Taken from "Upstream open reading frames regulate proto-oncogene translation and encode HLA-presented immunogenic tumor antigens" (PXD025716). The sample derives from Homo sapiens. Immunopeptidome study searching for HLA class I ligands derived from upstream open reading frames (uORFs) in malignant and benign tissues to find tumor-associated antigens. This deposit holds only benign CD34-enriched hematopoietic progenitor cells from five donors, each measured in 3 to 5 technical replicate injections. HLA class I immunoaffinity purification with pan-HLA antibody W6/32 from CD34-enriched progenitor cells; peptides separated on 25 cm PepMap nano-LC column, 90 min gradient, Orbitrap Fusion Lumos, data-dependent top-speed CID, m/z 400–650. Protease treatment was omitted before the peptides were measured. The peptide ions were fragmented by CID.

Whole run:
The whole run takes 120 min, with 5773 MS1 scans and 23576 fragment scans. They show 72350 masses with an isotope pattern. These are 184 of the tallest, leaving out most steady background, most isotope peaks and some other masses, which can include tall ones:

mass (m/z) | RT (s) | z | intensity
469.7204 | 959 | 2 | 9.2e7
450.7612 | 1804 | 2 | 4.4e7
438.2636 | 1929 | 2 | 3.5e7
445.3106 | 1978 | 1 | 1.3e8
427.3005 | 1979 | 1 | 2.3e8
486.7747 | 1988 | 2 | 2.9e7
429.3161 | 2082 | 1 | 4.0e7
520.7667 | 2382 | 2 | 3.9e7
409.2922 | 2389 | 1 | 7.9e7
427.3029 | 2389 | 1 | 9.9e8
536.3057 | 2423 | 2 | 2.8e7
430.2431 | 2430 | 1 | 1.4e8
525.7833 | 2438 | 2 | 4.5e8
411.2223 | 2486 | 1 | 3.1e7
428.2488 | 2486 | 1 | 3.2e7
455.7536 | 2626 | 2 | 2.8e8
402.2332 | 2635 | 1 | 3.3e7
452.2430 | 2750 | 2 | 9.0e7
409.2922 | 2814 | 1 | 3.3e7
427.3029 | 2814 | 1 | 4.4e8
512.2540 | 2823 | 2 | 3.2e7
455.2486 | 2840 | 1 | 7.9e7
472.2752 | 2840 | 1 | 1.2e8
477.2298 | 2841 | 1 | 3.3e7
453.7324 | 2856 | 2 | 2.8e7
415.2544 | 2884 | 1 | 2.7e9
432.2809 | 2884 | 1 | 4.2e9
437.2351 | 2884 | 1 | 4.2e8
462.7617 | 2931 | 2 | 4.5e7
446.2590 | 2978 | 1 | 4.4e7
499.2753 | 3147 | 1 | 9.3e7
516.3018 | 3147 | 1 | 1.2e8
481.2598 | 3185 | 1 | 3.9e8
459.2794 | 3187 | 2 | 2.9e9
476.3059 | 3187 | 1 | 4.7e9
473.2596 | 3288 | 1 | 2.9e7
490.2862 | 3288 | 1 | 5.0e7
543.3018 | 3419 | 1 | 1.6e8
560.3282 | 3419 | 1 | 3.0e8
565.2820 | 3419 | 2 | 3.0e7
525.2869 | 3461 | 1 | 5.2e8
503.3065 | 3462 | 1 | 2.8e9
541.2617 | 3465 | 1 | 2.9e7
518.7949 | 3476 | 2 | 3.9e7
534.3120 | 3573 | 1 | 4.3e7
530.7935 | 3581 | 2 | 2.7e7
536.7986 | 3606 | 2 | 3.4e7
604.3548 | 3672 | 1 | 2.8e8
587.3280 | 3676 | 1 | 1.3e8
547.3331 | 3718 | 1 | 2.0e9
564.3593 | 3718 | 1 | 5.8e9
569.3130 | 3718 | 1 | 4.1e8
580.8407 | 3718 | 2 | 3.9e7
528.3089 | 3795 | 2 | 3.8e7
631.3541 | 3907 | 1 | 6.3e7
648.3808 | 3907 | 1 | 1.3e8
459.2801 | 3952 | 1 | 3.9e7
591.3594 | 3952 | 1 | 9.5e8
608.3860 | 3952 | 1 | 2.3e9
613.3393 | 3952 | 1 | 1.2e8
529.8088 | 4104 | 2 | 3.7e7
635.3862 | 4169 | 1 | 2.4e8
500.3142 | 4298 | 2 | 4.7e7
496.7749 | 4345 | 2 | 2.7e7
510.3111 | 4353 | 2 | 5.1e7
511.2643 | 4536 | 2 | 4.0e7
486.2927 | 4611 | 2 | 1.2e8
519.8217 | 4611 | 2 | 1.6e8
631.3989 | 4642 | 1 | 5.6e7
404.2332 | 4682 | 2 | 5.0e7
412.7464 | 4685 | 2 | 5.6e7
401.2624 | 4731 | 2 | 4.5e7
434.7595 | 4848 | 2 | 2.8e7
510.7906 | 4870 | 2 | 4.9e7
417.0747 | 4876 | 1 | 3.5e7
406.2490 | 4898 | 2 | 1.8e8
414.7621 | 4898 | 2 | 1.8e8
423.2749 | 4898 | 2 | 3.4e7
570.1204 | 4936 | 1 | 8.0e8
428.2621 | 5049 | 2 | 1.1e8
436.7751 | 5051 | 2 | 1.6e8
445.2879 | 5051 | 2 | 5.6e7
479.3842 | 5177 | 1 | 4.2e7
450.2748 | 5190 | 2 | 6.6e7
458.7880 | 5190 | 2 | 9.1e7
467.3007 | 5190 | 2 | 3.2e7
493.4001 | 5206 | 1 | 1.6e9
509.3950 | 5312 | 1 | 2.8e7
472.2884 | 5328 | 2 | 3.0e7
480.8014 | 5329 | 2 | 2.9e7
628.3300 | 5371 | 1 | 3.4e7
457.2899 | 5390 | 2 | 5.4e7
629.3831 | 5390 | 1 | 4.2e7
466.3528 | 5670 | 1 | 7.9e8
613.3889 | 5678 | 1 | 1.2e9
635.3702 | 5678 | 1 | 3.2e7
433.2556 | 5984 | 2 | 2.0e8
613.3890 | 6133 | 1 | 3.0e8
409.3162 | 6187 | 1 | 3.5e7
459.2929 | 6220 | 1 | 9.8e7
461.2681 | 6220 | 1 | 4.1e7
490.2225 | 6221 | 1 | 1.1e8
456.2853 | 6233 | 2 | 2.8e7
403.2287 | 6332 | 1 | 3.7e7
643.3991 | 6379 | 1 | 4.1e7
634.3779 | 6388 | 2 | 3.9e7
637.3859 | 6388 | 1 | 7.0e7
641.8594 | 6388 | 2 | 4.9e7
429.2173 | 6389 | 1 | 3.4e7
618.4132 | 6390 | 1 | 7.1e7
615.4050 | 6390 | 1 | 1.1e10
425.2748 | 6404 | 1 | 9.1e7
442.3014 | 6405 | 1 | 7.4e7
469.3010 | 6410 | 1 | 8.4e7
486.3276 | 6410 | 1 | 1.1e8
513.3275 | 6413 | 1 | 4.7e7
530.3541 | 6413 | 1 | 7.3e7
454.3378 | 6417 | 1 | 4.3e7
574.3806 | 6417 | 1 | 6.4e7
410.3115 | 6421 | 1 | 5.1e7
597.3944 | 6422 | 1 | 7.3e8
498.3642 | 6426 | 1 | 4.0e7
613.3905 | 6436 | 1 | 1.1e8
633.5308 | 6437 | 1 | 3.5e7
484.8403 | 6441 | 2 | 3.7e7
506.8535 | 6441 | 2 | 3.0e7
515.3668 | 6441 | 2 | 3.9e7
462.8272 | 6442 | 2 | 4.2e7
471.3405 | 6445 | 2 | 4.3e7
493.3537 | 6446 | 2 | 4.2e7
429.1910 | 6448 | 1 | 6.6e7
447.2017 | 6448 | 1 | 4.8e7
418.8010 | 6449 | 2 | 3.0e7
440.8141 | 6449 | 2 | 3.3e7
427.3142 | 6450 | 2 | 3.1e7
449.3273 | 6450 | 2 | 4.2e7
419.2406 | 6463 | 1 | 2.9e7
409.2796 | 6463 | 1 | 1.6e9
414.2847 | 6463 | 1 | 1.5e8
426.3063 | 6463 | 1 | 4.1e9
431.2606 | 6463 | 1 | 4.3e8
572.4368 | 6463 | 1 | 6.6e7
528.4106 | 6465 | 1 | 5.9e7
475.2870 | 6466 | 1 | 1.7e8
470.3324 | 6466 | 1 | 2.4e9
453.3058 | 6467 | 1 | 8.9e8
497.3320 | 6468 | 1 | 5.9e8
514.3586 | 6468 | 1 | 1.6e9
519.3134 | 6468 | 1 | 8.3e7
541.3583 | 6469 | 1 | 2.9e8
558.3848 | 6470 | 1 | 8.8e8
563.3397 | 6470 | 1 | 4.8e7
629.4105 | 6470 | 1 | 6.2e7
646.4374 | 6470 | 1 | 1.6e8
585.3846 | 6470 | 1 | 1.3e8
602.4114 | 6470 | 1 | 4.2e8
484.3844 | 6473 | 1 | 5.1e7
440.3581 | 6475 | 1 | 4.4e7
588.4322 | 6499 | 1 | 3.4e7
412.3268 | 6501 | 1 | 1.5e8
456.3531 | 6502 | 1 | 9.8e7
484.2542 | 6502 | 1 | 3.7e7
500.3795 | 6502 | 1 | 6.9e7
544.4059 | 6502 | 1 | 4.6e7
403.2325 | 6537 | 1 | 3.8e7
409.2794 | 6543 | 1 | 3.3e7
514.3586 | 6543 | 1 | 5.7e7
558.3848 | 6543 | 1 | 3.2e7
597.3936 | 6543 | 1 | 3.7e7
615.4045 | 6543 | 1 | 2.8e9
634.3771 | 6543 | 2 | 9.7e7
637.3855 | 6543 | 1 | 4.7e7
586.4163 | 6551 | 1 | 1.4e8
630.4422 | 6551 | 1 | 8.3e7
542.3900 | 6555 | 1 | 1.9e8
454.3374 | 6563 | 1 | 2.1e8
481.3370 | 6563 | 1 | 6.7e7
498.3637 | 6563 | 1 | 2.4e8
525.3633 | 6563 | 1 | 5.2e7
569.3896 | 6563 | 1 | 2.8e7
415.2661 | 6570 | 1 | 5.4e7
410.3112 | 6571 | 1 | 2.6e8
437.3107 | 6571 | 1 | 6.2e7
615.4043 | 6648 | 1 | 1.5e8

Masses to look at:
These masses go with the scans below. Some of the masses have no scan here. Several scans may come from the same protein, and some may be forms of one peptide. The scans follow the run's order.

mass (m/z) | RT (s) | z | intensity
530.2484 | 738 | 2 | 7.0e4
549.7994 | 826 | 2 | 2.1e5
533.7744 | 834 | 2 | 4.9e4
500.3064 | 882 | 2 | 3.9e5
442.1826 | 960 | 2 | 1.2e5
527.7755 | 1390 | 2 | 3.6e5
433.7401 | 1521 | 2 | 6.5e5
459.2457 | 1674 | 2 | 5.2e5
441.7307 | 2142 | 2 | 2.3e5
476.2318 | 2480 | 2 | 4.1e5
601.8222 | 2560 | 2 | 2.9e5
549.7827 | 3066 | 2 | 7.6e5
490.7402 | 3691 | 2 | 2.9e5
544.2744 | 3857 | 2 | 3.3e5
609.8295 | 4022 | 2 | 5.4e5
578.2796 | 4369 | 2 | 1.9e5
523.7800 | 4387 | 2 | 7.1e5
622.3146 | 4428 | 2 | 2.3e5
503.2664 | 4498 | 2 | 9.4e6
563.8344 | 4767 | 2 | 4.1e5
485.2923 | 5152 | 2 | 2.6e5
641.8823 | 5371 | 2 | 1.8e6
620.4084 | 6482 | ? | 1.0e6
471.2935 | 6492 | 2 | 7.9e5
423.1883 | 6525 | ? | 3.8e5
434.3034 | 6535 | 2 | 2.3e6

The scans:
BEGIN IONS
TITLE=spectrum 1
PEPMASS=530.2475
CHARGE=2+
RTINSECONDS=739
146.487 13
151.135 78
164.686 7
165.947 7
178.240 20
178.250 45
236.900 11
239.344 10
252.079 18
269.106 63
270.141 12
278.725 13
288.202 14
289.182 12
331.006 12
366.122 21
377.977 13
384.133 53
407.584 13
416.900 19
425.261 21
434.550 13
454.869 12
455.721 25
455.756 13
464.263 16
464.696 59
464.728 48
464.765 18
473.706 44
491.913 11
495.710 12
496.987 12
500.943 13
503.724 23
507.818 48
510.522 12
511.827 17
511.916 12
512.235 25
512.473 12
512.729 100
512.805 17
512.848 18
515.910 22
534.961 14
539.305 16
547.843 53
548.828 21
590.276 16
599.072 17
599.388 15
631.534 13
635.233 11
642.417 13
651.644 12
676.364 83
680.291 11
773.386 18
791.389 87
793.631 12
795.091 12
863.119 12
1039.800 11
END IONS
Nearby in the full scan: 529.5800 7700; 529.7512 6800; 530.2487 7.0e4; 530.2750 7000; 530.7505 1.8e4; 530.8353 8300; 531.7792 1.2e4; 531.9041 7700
Hits:
#1 MHDHNHRL - very high
Source protein: Zinc transporter ZIP10 (SLC39A10, Q9ULF5)
Identified fragments:
269.106 b(2)+
288.202 y(2)+
366.122 b(3)-H2O+
384.133 b(3)+
425.261 y(3)+
455.721 y(7)-H2O++
464.696 b(7)++
464.728 y(7)++
539.305 y(4)+
635.233 b(5)+
676.364 y(5)+
773.386 y(6)-H2O+
791.389 y(6)+

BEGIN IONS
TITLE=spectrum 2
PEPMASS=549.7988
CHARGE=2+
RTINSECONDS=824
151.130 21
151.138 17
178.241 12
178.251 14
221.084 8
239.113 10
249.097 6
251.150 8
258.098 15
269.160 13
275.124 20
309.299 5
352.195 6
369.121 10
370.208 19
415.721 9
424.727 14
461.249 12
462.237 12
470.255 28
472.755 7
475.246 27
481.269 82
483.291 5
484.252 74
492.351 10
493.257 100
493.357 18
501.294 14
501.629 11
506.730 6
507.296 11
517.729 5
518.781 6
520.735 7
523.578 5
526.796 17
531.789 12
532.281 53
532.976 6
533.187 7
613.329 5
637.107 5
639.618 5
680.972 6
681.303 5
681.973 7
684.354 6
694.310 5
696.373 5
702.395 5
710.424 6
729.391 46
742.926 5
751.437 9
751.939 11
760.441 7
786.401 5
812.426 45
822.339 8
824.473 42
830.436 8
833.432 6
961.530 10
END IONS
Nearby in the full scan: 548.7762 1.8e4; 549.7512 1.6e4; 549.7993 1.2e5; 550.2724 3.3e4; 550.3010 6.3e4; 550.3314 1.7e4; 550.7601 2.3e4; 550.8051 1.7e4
Hits:
#1 HHNRAITHL - very high
Source protein: Eukaryotic translation initiation factor 2-alpha kinase 1 (EIF2AK1, Q9BQI3)
Identified fragments:
239.113 int TH
251.150 y(2)-H2O+
269.160 y(2)+
275.124 b(2)+
352.195 y(3)-H2O+
370.208 y(3)+
415.721 b(7)++
472.755 y(8)-NH3++
475.246 b(8)-H2O++
481.269 y(8)++
483.291 y(4)+
484.252 b(8)++
710.424 y(6)+
729.391 b(6)+
812.426 b(7)-H2O+
824.473 y(7)+
830.436 b(7)+
961.530 y(8)+

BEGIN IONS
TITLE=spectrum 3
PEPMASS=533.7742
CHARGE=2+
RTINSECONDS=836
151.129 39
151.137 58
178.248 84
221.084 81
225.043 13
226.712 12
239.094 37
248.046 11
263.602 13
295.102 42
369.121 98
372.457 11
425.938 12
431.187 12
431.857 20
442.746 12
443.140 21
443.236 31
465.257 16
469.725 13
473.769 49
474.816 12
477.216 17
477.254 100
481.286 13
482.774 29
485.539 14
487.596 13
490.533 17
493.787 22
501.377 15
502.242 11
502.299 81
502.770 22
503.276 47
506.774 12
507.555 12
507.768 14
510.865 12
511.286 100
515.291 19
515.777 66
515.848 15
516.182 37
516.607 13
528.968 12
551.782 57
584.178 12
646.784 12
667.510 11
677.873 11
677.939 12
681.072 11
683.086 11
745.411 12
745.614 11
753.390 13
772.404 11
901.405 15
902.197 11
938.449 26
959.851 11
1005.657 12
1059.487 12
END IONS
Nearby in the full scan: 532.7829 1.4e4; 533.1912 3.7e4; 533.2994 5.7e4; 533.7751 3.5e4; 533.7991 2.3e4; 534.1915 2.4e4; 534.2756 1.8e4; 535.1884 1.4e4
Hits: unassigned

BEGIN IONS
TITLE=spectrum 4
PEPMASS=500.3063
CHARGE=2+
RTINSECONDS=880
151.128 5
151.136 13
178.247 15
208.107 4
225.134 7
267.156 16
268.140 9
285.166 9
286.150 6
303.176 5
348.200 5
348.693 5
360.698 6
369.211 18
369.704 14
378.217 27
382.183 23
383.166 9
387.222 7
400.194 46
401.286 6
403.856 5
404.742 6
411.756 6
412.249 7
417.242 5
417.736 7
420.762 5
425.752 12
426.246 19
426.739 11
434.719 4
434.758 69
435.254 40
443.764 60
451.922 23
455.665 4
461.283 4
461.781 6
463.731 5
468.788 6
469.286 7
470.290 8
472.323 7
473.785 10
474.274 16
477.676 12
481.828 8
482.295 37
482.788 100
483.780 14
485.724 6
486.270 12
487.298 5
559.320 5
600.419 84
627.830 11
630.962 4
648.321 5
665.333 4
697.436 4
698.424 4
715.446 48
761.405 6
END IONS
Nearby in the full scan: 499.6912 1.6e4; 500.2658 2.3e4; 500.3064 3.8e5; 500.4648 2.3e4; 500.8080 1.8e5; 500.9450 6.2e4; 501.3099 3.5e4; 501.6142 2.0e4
Hits:
#1 QRDKARLL - very high
Source protein: Endoplasmic reticulum membrane sensor NFE2L1 (NFE2L1, Q14494)
Identified fragments:
267.156 b(2)-H2O+
268.140 b(2)-NH3+
285.166 b(2)+
369.211 b(6)-H2O++
369.704 b(6)-NH3++
378.217 b(6)++
382.183 b(3)-H2O+
383.166 b(3)-NH3+
400.194 b(3)+
401.286 y(3)+
425.752 b(7)-H2O++
426.246 b(7)-NH3++
434.758 b(7)++
472.323 y(4)+
600.419 y(5)+
697.436 y(6)-H2O+
698.424 y(6)-NH3+
715.446 y(6)+

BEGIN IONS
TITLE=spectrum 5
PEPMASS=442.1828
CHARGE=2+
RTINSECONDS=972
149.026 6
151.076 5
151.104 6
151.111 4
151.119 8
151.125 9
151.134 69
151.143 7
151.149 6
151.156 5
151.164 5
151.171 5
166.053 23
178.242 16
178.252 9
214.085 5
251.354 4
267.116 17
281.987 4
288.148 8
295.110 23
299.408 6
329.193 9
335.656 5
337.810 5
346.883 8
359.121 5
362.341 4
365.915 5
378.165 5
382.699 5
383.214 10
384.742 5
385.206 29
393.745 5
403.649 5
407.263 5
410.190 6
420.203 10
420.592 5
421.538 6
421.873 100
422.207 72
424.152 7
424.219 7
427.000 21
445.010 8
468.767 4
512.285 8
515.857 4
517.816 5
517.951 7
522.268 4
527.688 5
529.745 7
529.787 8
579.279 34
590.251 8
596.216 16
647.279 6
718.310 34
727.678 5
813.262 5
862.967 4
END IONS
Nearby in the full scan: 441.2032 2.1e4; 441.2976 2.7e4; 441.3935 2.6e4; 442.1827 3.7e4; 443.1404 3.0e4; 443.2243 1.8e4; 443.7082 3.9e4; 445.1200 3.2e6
Hits:
#1 MRMGGGGAM(ox) - high
Source protein: Splicing factor, proline- and glutamine-rich (SFPQ, P23246)
Identified fragments:
166.053 y(1)+
267.116 b(5)++
288.148 b(2)+
590.251 b(6)+
596.216 y(7)+
647.279 b(7)+
718.310 b(8)+

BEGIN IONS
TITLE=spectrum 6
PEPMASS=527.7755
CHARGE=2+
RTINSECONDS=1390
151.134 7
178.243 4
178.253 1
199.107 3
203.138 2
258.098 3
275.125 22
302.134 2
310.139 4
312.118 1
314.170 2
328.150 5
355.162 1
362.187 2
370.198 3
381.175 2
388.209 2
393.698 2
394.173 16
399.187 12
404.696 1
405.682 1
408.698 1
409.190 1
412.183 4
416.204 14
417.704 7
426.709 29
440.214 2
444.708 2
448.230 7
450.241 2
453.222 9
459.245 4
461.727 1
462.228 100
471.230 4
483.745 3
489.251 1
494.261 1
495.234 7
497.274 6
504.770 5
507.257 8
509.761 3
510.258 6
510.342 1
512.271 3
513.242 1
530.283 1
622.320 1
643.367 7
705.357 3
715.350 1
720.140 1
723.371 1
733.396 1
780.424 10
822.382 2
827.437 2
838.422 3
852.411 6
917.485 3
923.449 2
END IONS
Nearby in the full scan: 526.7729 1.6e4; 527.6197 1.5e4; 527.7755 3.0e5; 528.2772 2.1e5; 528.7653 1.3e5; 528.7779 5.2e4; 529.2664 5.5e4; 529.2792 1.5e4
Hits:
#1 HHHLPTEAL - very high
Source protein: Host cell factor 1 (HCFC1, P51610)
Identified fragments:
199.107 int PT
203.138 y(2)+
275.125 b(2)+
302.134 int TEA
310.139 int PTE-H2O
314.170 y(3)-H2O+
328.150 int PTE
362.187 b(6)++
388.209 int HHL
394.173 b(3)-H2O+
399.187 int PTEA
412.183 b(3)+
417.704 b(7)-H2O++
426.709 b(7)++
450.241 y(8)-H2O++
453.222 b(8)-H2O++
459.245 y(8)++
462.228 b(8)++
507.257 b(4)-H2O+
512.271 y(5)-H2O+
530.283 y(5)+
622.320 b(5)+
643.367 y(6)+
705.357 b(6)-H2O+
723.371 b(6)+
780.424 y(7)+
852.411 b(7)+
917.485 y(8)+
923.449 b(8)+

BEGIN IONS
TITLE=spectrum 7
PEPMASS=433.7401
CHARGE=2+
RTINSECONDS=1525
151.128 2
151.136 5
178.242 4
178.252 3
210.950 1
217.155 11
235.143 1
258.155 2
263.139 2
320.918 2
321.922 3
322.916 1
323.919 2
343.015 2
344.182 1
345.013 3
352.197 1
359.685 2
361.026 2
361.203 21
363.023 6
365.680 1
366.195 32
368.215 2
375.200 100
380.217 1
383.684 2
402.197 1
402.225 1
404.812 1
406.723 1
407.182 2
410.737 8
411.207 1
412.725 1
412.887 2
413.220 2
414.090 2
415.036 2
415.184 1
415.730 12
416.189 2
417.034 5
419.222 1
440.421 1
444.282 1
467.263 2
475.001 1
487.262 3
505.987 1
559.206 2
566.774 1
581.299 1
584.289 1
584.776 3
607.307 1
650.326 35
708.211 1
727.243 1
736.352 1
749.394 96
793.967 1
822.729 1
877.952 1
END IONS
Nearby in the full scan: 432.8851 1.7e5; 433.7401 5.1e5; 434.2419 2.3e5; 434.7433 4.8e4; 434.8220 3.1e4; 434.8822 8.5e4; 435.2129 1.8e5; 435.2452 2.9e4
Hits:
#1 TRGTAYVV - very high
Source protein: Splicing factor 3B subunit 6 (SF3B6, Q9Y3B4)
Identified fragments:
217.155 y(2)+
235.143 int YV-CO
258.155 b(2)+
263.139 int YV
366.195 b(7)-H2O++
375.200 b(7)++
380.217 y(3)+
487.262 b(5)+
650.326 b(6)+
749.394 b(7)+

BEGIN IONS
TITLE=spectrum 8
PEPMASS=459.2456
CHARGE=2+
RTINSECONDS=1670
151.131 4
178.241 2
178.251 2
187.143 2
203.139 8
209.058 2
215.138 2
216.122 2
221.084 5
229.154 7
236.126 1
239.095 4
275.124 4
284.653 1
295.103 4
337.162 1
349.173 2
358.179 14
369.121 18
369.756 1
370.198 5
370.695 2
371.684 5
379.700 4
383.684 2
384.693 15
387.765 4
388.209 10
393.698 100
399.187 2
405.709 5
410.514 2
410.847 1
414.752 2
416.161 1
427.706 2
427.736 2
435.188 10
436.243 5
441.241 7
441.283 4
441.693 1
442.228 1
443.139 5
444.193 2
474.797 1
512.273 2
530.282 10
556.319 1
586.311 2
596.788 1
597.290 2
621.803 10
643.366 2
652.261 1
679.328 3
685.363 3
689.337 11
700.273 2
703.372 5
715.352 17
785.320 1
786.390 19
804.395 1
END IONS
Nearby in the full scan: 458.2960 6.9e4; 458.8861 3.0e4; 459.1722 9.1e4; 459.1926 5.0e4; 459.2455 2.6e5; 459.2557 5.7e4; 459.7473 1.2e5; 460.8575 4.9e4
Against scan 6, this peptide measures about 137.06 Da lighter. The peaks in common include that scan's b(2)+, y(2)+, y(5)+ and y(6)+. Shifted by that mass, divided by the ion's charge: scan 6's b(6)+ to 586.311 (b(5)+ here), b(7)+ to 715.352 (b(6)+ here), b(7)++ to 358.179 (b(6)++ here), b(8)+ to 786.390 (b(7)+ here), b(8)++ to 393.698 (b(7)++ here).
Hits:
#1 HHLPTEAL - very high
Source protein: Host cell factor 1 (HCFC1, P51610)
Identified fragments:
203.139 y(2)+
275.124 b(2)+
284.653 b(5)-H2O++
349.173 b(6)-H2O++
358.179 b(6)++
370.198 b(3)-H2O+
384.693 b(7)-H2O++
388.209 b(3)+
393.698 b(7)++
399.187 int PTEA
512.273 y(5)-H2O+
530.282 y(5)+
586.311 b(5)+
643.366 y(6)+
715.352 b(6)+
786.390 b(7)+

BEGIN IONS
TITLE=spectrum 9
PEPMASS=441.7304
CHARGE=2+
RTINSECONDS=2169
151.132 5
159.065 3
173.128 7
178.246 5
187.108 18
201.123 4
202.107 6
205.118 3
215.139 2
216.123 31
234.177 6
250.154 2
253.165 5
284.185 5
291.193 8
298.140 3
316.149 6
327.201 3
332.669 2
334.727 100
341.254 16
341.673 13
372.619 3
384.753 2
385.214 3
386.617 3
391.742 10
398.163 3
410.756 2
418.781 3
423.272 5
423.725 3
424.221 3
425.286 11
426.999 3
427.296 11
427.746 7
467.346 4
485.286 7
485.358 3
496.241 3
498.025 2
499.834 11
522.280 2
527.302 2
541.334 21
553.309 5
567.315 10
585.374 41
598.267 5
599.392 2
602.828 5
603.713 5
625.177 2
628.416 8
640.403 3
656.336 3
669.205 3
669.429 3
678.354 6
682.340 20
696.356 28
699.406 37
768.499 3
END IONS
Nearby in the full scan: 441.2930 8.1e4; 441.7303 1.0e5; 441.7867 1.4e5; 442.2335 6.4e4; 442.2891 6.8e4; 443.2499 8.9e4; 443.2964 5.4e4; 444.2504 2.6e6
Hits:
#1 SLPPTAEPA - moderate
#2 TVTPAPEPA - very low
Source protein: Serine/threonine-protein kinase OSR1 (OXSR1, O95747), if the peptide is right
Identified fragments (best match):
173.128 a(2)+
187.108 y(2)+
201.123 b(2)+
298.140 y(3)-H2O+
316.149 y(3)+
567.315 b(6)+
682.340 y(7)+
696.356 b(7)+

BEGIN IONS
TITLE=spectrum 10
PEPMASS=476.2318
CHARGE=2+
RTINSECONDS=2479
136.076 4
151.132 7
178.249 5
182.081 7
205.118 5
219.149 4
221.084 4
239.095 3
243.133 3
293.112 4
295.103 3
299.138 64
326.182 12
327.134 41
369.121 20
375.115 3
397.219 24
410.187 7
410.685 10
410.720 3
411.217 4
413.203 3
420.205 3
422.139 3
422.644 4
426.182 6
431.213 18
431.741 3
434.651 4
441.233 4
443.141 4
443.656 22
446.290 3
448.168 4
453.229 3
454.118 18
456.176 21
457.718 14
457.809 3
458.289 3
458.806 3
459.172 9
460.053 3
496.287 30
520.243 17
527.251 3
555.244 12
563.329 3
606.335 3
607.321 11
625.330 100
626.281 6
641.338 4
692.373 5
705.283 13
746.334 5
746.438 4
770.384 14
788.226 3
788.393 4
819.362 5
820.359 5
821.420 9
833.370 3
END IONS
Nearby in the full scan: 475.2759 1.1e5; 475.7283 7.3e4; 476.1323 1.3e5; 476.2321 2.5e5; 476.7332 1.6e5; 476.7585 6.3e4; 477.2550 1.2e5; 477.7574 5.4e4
Hits:
#1 YYEVAGHL - very high
Source protein: Nuclear pore membrane glycoprotein 210 (NUP210, Q8TEM1)
Identified fragments:
136.076 Y immonium
293.112 int YE
299.138 a(2)+
326.182 y(3)+
327.134 b(2)+
397.219 y(4)+
410.685 b(7)++
456.176 b(3)+
496.287 y(5)+
527.251 a(4)+
555.244 b(4)+
607.321 y(6)-H2O+
625.330 y(6)+
626.281 b(5)+
770.384 y(7)-H2O+
788.393 y(7)+
820.359 b(7)+

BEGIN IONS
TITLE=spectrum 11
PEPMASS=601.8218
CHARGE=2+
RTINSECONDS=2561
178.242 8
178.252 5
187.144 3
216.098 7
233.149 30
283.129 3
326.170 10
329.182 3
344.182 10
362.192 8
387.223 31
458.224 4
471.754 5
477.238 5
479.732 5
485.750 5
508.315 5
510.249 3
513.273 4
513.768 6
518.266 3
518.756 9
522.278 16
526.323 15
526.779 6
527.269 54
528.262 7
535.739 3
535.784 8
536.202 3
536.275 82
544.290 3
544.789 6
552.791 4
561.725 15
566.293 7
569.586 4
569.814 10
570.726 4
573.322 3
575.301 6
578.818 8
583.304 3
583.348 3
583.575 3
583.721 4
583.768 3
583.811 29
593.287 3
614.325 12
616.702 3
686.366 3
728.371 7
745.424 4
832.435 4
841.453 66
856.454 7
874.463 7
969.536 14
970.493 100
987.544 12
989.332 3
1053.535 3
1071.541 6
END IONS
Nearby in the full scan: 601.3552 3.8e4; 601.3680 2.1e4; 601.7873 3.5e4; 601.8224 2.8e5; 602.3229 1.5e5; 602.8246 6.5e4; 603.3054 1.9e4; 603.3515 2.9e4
Hits:
#1 SQLERNIETI - very high
Source protein: Protein S100-A9 (S100A9, P06702)
Identified fragments:
216.098 b(2)+
233.149 y(2)+
329.182 b(3)+
344.182 y(3)-H2O+
362.192 y(3)+
458.224 b(4)+
477.238 b(8)-NH3++
485.750 b(8)++
527.269 b(9)-H2O++
536.275 b(9)++
614.325 b(5)+
728.371 b(6)+
745.424 y(6)+
841.453 b(7)+
856.454 y(7)-H2O+
874.463 y(7)+
969.536 y(8)-H2O+
970.493 b(8)+
987.544 y(8)+
1053.535 b(9)-H2O+
1071.541 b(9)+

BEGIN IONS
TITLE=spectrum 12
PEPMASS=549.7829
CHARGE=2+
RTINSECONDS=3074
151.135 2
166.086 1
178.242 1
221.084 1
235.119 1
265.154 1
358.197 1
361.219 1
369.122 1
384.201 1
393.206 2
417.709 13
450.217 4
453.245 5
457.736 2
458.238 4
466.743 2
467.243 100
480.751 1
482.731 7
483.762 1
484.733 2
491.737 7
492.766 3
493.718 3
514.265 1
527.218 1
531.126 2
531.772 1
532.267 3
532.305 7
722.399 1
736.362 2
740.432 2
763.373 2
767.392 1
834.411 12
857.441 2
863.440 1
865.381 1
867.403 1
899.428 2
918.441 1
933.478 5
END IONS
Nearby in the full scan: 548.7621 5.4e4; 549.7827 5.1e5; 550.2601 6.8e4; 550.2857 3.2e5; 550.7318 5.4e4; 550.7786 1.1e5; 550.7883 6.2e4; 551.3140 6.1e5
Hits:
#1 HPEASIQAVF - high
Source protein: Nucleoporin NDC1 (NDC1, Q9BTX1)
Identified fragments:
166.086 y(1)+
235.119 b(2)+
265.154 y(2)+
417.709 b(8)++
458.238 b(9)-H2O++
467.243 b(9)++
763.373 b(7)+
834.411 b(8)+
933.478 b(9)+

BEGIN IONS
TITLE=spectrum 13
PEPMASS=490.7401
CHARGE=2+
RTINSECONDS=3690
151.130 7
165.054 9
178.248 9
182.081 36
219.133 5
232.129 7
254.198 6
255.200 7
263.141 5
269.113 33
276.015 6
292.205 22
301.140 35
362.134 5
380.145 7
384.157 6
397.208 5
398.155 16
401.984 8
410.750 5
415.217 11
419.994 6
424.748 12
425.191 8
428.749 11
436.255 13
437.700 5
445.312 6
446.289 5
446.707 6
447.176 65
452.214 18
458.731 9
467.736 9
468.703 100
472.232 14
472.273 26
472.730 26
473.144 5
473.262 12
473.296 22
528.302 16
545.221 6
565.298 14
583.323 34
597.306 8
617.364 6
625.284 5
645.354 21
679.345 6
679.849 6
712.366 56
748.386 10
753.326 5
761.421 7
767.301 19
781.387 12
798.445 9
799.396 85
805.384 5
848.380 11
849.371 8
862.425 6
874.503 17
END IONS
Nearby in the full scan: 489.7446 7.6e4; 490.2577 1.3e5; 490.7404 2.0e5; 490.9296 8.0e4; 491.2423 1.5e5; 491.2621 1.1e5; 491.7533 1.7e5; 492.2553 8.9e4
Hits:
#1 LPGPAFESY - very high
Source protein: Kelch domain-containing protein 2 (KLHDC2, Q9Y2U9)
Identified fragments:
182.081 y(1)+
269.113 y(2)+
380.145 y(3)-H2O+
398.155 y(3)+
436.255 b(5)+
545.221 y(4)+
583.323 b(6)+
712.366 b(7)+
781.387 b(8)-H2O+
799.396 b(8)+
849.371 y(8)-H2O+

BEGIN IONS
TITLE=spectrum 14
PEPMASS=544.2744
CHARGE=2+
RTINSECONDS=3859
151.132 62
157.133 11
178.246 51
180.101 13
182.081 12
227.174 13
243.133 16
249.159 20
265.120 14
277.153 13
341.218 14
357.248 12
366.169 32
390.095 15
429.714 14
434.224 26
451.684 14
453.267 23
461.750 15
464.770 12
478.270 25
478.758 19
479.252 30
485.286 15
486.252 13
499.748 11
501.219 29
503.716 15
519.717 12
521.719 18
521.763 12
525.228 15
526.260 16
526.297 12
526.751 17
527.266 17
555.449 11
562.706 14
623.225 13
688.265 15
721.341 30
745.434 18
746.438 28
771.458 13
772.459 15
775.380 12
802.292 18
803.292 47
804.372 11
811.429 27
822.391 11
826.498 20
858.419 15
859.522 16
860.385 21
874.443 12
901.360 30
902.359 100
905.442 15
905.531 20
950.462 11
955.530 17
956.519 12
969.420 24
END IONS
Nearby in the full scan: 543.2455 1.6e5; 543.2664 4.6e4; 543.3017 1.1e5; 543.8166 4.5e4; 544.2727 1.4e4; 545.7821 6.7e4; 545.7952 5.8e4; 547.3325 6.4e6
Hits: no reliable match

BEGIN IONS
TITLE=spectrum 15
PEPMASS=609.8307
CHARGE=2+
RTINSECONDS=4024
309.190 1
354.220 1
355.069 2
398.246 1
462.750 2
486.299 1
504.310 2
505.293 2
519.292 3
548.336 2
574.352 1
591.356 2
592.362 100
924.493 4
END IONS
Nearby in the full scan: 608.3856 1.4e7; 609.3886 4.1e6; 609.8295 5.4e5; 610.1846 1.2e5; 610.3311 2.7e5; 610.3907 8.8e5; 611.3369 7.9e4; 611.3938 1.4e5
Hits:
#1 LPREELWIY - high
Source protein: Kelch domain-containing protein 2 (KLHDC2, Q9Y2U9)
Identified fragments:
462.750 b(7)++
519.292 b(8)++
924.493 b(7)+

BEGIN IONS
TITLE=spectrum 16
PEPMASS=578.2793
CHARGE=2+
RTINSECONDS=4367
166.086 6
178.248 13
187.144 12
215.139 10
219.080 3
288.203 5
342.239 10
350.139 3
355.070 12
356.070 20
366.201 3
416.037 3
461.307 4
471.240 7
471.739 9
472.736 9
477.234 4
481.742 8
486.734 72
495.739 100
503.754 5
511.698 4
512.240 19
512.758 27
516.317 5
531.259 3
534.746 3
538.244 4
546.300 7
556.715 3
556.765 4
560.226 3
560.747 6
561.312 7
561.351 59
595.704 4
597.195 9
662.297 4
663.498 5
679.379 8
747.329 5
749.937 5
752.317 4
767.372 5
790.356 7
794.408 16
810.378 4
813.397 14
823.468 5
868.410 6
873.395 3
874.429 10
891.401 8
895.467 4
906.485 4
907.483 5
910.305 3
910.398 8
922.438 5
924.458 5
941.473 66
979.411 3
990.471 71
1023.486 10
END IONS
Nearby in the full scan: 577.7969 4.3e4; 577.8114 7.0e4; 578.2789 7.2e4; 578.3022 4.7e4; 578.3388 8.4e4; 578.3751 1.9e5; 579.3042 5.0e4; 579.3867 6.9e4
Hits:
#1 APFQSMQTVF - high
Source protein: Caprin-1 (CAPRIN1, Q14444)
Identified fragments:
166.086 y(1)+
366.201 y(3)+
477.234 y(4)-NH3+
531.259 b(5)+
662.297 b(6)+
790.356 b(7)+
873.395 b(8)-H2O+
891.401 b(8)+
990.471 b(9)+
Further peaks fit a co-eluting peptide: TLFDYEVRL (2+), giving b(2)+ 215.139, y(2)+ 288.203, y(4)+ 516.317, y(5)+ 679.379, y(6)+ 794.408, b(7)+ 868.410, y(7)+ 941.473

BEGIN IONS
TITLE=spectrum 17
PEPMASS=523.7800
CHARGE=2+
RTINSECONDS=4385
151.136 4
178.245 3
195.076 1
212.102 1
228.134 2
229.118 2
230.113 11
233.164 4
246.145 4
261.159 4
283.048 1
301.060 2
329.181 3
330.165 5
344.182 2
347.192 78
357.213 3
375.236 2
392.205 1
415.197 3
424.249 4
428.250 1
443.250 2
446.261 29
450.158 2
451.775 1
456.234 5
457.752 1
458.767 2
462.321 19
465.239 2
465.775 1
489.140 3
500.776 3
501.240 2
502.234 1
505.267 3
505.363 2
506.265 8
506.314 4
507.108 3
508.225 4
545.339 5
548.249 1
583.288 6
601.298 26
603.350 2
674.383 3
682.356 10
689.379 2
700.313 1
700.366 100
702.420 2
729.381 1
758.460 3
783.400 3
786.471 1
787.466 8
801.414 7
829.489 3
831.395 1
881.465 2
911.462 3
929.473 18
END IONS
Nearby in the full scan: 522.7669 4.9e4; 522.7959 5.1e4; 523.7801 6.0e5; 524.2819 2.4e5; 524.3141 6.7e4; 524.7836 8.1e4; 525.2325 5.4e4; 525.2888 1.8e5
Hits:
#1 WLDSVVTQV - very high
Source protein: DNA-binding protein RFX2 (RFX2, P48378)
Identified fragments:
212.102 int TQ-H2O
228.134 y(2)-H2O+
229.118 y(2)-NH3+
230.113 int TQ
246.145 y(2)+
329.181 y(3)-H2O+
330.165 y(3)-NH3+
347.192 y(3)+
415.197 b(3)+
428.250 y(4)-H2O+
446.261 y(4)+
502.234 b(4)+
583.288 b(5)-H2O+
601.298 b(5)+
682.356 b(6)-H2O+
700.366 b(6)+
729.381 y(7)-H2O+
783.400 b(7)-H2O+
801.414 b(7)+
911.462 b(8)-H2O+
929.473 b(8)+

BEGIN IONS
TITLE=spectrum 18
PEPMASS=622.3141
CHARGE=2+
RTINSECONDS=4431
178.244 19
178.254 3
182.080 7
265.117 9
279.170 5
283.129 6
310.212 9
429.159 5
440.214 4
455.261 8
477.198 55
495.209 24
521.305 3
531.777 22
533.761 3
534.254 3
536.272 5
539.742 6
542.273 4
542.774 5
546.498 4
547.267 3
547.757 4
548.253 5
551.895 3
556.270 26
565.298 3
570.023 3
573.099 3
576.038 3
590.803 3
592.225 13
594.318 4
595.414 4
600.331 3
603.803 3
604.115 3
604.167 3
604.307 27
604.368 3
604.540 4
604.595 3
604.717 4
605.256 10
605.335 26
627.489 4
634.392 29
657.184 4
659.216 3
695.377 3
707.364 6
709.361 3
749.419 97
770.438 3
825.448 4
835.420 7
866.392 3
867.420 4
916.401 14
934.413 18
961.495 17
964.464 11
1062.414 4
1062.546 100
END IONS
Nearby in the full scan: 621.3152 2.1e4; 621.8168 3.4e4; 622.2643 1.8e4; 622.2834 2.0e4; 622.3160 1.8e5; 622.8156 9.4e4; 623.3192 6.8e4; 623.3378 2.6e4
Hits:
#1 LPVPNLDPDTY - very high
Source protein: Sulfite oxidase, mitochondrial (SUOX, P51687)
Identified fragments:
182.080 y(1)+
265.117 y(2)-H2O+
283.129 y(2)+
310.212 b(3)+
429.159 int DPDT
440.214 int PNLD
477.198 y(4)-H2O+
495.209 y(4)+
521.305 b(5)+
592.225 y(5)-H2O+
634.392 b(6)+
749.419 b(7)+
916.401 y(8)-H2O+
934.413 y(8)+
961.495 b(9)+
1062.546 b(10)+

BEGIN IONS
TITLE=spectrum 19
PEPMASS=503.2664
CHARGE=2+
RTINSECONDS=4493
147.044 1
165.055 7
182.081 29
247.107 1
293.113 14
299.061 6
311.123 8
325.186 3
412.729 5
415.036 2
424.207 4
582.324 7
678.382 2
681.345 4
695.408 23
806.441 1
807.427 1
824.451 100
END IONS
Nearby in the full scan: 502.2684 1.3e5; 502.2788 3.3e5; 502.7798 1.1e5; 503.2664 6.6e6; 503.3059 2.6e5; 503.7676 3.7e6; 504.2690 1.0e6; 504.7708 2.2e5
Hits:
#1 NPISGLLEY - very high
Source protein: Double-stranded RNA-specific adenosine deaminase (ADAR, P55265)
Identified fragments:
182.081 y(1)+
293.113 y(2)-H2O+
311.123 y(2)+
325.186 b(3)+
424.207 y(3)+
582.324 b(6)+
678.382 b(7)-NH3+
681.345 y(6)+
695.408 b(7)+
806.441 b(8)-H2O+
807.427 b(8)-NH3+
824.451 b(8)+

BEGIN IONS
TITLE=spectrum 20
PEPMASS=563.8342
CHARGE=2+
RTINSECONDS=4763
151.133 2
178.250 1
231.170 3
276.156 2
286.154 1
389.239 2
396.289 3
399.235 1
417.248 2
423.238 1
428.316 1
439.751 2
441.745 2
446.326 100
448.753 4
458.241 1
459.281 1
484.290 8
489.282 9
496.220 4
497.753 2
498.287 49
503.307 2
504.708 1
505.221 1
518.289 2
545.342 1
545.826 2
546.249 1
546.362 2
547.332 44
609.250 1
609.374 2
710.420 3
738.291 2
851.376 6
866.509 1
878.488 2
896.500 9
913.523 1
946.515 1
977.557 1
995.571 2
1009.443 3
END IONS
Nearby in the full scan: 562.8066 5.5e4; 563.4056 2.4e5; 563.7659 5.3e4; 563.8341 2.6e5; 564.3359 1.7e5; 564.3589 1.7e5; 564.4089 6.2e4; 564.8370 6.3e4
Hits:
#1 ERLPLTWVL - very high
Source protein: Transformation/transcription domain-associated protein (TRRAP, Q9Y4A5)
Identified fragments:
231.170 y(2)+
286.154 b(2)+
399.235 b(3)+
417.248 y(3)+
439.751 b(7)-H2O++
448.753 b(7)++
489.282 b(8)-H2O++
498.287 b(8)++
609.374 b(5)+
710.420 b(6)+
878.488 b(7)-H2O+
896.500 b(7)+
977.557 b(8)-H2O+
995.571 b(8)+

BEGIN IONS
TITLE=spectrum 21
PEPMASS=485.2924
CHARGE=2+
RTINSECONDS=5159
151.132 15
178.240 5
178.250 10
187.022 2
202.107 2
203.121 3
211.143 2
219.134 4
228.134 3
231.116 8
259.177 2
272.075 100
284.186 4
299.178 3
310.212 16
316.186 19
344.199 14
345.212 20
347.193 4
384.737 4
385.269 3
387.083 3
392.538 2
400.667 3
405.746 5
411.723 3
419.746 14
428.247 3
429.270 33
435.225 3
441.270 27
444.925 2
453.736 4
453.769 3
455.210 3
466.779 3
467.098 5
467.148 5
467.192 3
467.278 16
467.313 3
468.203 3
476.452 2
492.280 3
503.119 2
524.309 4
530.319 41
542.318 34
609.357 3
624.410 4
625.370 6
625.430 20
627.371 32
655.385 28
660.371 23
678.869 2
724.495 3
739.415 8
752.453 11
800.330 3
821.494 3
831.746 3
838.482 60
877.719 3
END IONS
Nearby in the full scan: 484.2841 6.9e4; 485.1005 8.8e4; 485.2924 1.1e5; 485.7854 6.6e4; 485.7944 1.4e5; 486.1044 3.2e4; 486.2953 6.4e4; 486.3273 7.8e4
Hits:
#1 LPVPAFNVI - very high
Source protein: Alpha-enolase (ENO1, P06733) (or a close relative)
Identified fragments:
211.143 b(2)+
310.212 b(3)+
345.212 y(3)+
492.280 y(4)+
625.370 b(6)+
660.371 y(6)+
739.415 b(7)+
838.482 b(8)+
Further peaks fit a co-eluting peptide: LLDVTPLSL (2+), giving y(2)+ 219.134, y(4)+ 429.270, b(4)+ 441.270, y(5)+ 530.319, b(5)+ 542.318, b(7)+ 752.453

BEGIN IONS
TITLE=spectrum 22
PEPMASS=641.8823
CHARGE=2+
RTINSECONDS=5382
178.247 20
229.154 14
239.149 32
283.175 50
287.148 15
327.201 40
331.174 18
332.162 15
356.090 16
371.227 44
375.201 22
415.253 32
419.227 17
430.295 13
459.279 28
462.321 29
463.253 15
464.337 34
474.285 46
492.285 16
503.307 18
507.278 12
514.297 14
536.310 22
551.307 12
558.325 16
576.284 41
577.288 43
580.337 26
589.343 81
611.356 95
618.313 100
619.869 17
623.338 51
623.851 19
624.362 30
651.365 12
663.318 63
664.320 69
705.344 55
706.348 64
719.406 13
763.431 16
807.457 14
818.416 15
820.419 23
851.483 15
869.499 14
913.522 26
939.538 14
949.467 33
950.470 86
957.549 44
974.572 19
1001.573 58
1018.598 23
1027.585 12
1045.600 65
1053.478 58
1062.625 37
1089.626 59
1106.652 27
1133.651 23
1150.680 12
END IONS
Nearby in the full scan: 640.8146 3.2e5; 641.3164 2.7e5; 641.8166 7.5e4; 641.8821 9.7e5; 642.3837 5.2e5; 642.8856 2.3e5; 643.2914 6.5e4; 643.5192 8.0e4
Hits: no confident match

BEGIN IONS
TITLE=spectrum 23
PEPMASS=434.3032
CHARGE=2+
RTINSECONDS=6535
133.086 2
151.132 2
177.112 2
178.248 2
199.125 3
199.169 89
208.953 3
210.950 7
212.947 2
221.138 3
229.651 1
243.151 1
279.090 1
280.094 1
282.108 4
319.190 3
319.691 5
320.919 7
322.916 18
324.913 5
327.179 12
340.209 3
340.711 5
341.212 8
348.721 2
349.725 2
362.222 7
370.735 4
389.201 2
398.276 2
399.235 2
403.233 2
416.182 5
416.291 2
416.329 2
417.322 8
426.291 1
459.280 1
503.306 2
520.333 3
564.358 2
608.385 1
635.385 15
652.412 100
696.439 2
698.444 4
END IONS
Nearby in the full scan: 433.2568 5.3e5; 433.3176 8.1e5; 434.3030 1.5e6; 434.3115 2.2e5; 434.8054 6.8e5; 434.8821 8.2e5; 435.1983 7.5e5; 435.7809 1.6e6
Hits: unidentified

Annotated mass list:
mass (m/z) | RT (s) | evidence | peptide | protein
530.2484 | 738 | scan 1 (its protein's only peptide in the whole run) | MHDHNHRL | SLC39A10 (rests on one peptide)
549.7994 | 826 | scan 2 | HHNRAITHL | EIF2AK1
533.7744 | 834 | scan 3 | unknown | -
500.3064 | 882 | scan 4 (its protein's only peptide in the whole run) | QRDKARLL | NFE2L1 (rests on one peptide)
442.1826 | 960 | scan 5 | MRMGGGGAM(ox) | SFPQ
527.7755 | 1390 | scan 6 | HHHLPTEAL | HCFC1
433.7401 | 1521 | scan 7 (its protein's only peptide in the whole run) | TRGTAYVV | SF3B6 (rests on one peptide)
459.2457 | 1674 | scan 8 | HHLPTEAL | HCFC1
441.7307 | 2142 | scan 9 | SLPPTAEPA (uncertain) | OXSR1, if the peptide is right
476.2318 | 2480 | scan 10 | YYEVAGHL | NUP210
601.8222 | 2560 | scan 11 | SQLERNIETI | S100A9
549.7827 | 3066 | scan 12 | HPEASIQAVF | NDC1
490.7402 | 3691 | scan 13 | LPGPAFESY | KLHDC2
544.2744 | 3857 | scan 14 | unknown | -
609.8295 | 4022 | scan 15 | LPREELWIY | KLHDC2
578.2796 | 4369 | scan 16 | APFQSMQTVF | CAPRIN1
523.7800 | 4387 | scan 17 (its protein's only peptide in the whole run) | WLDSVVTQV | RFX2 (rests on one peptide)
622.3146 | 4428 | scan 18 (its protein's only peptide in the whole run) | LPVPNLDPDTY | SUOX (rests on one peptide)
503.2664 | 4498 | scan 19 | NPISGLLEY | ADAR
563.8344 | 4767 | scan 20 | ERLPLTWVL | TRRAP
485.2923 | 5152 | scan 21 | LPVPAFNVI | ENO1 (or a close relative)
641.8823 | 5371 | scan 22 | unknown | -
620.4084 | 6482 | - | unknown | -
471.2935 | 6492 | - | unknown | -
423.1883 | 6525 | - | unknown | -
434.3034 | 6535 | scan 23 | unknown | -

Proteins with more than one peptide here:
- Scans 6 and 8: 2 peptides of Host cell factor 1 (HCFC1, P51610). These scans cover residues 1709-1717 of its 2035 residues.
- Scans 13 and 15: 2 peptides of Kelch domain-containing protein 2 (KLHDC2, Q9Y2U9). These scans cover residues 13-21 and 63-71 of its 406 residues.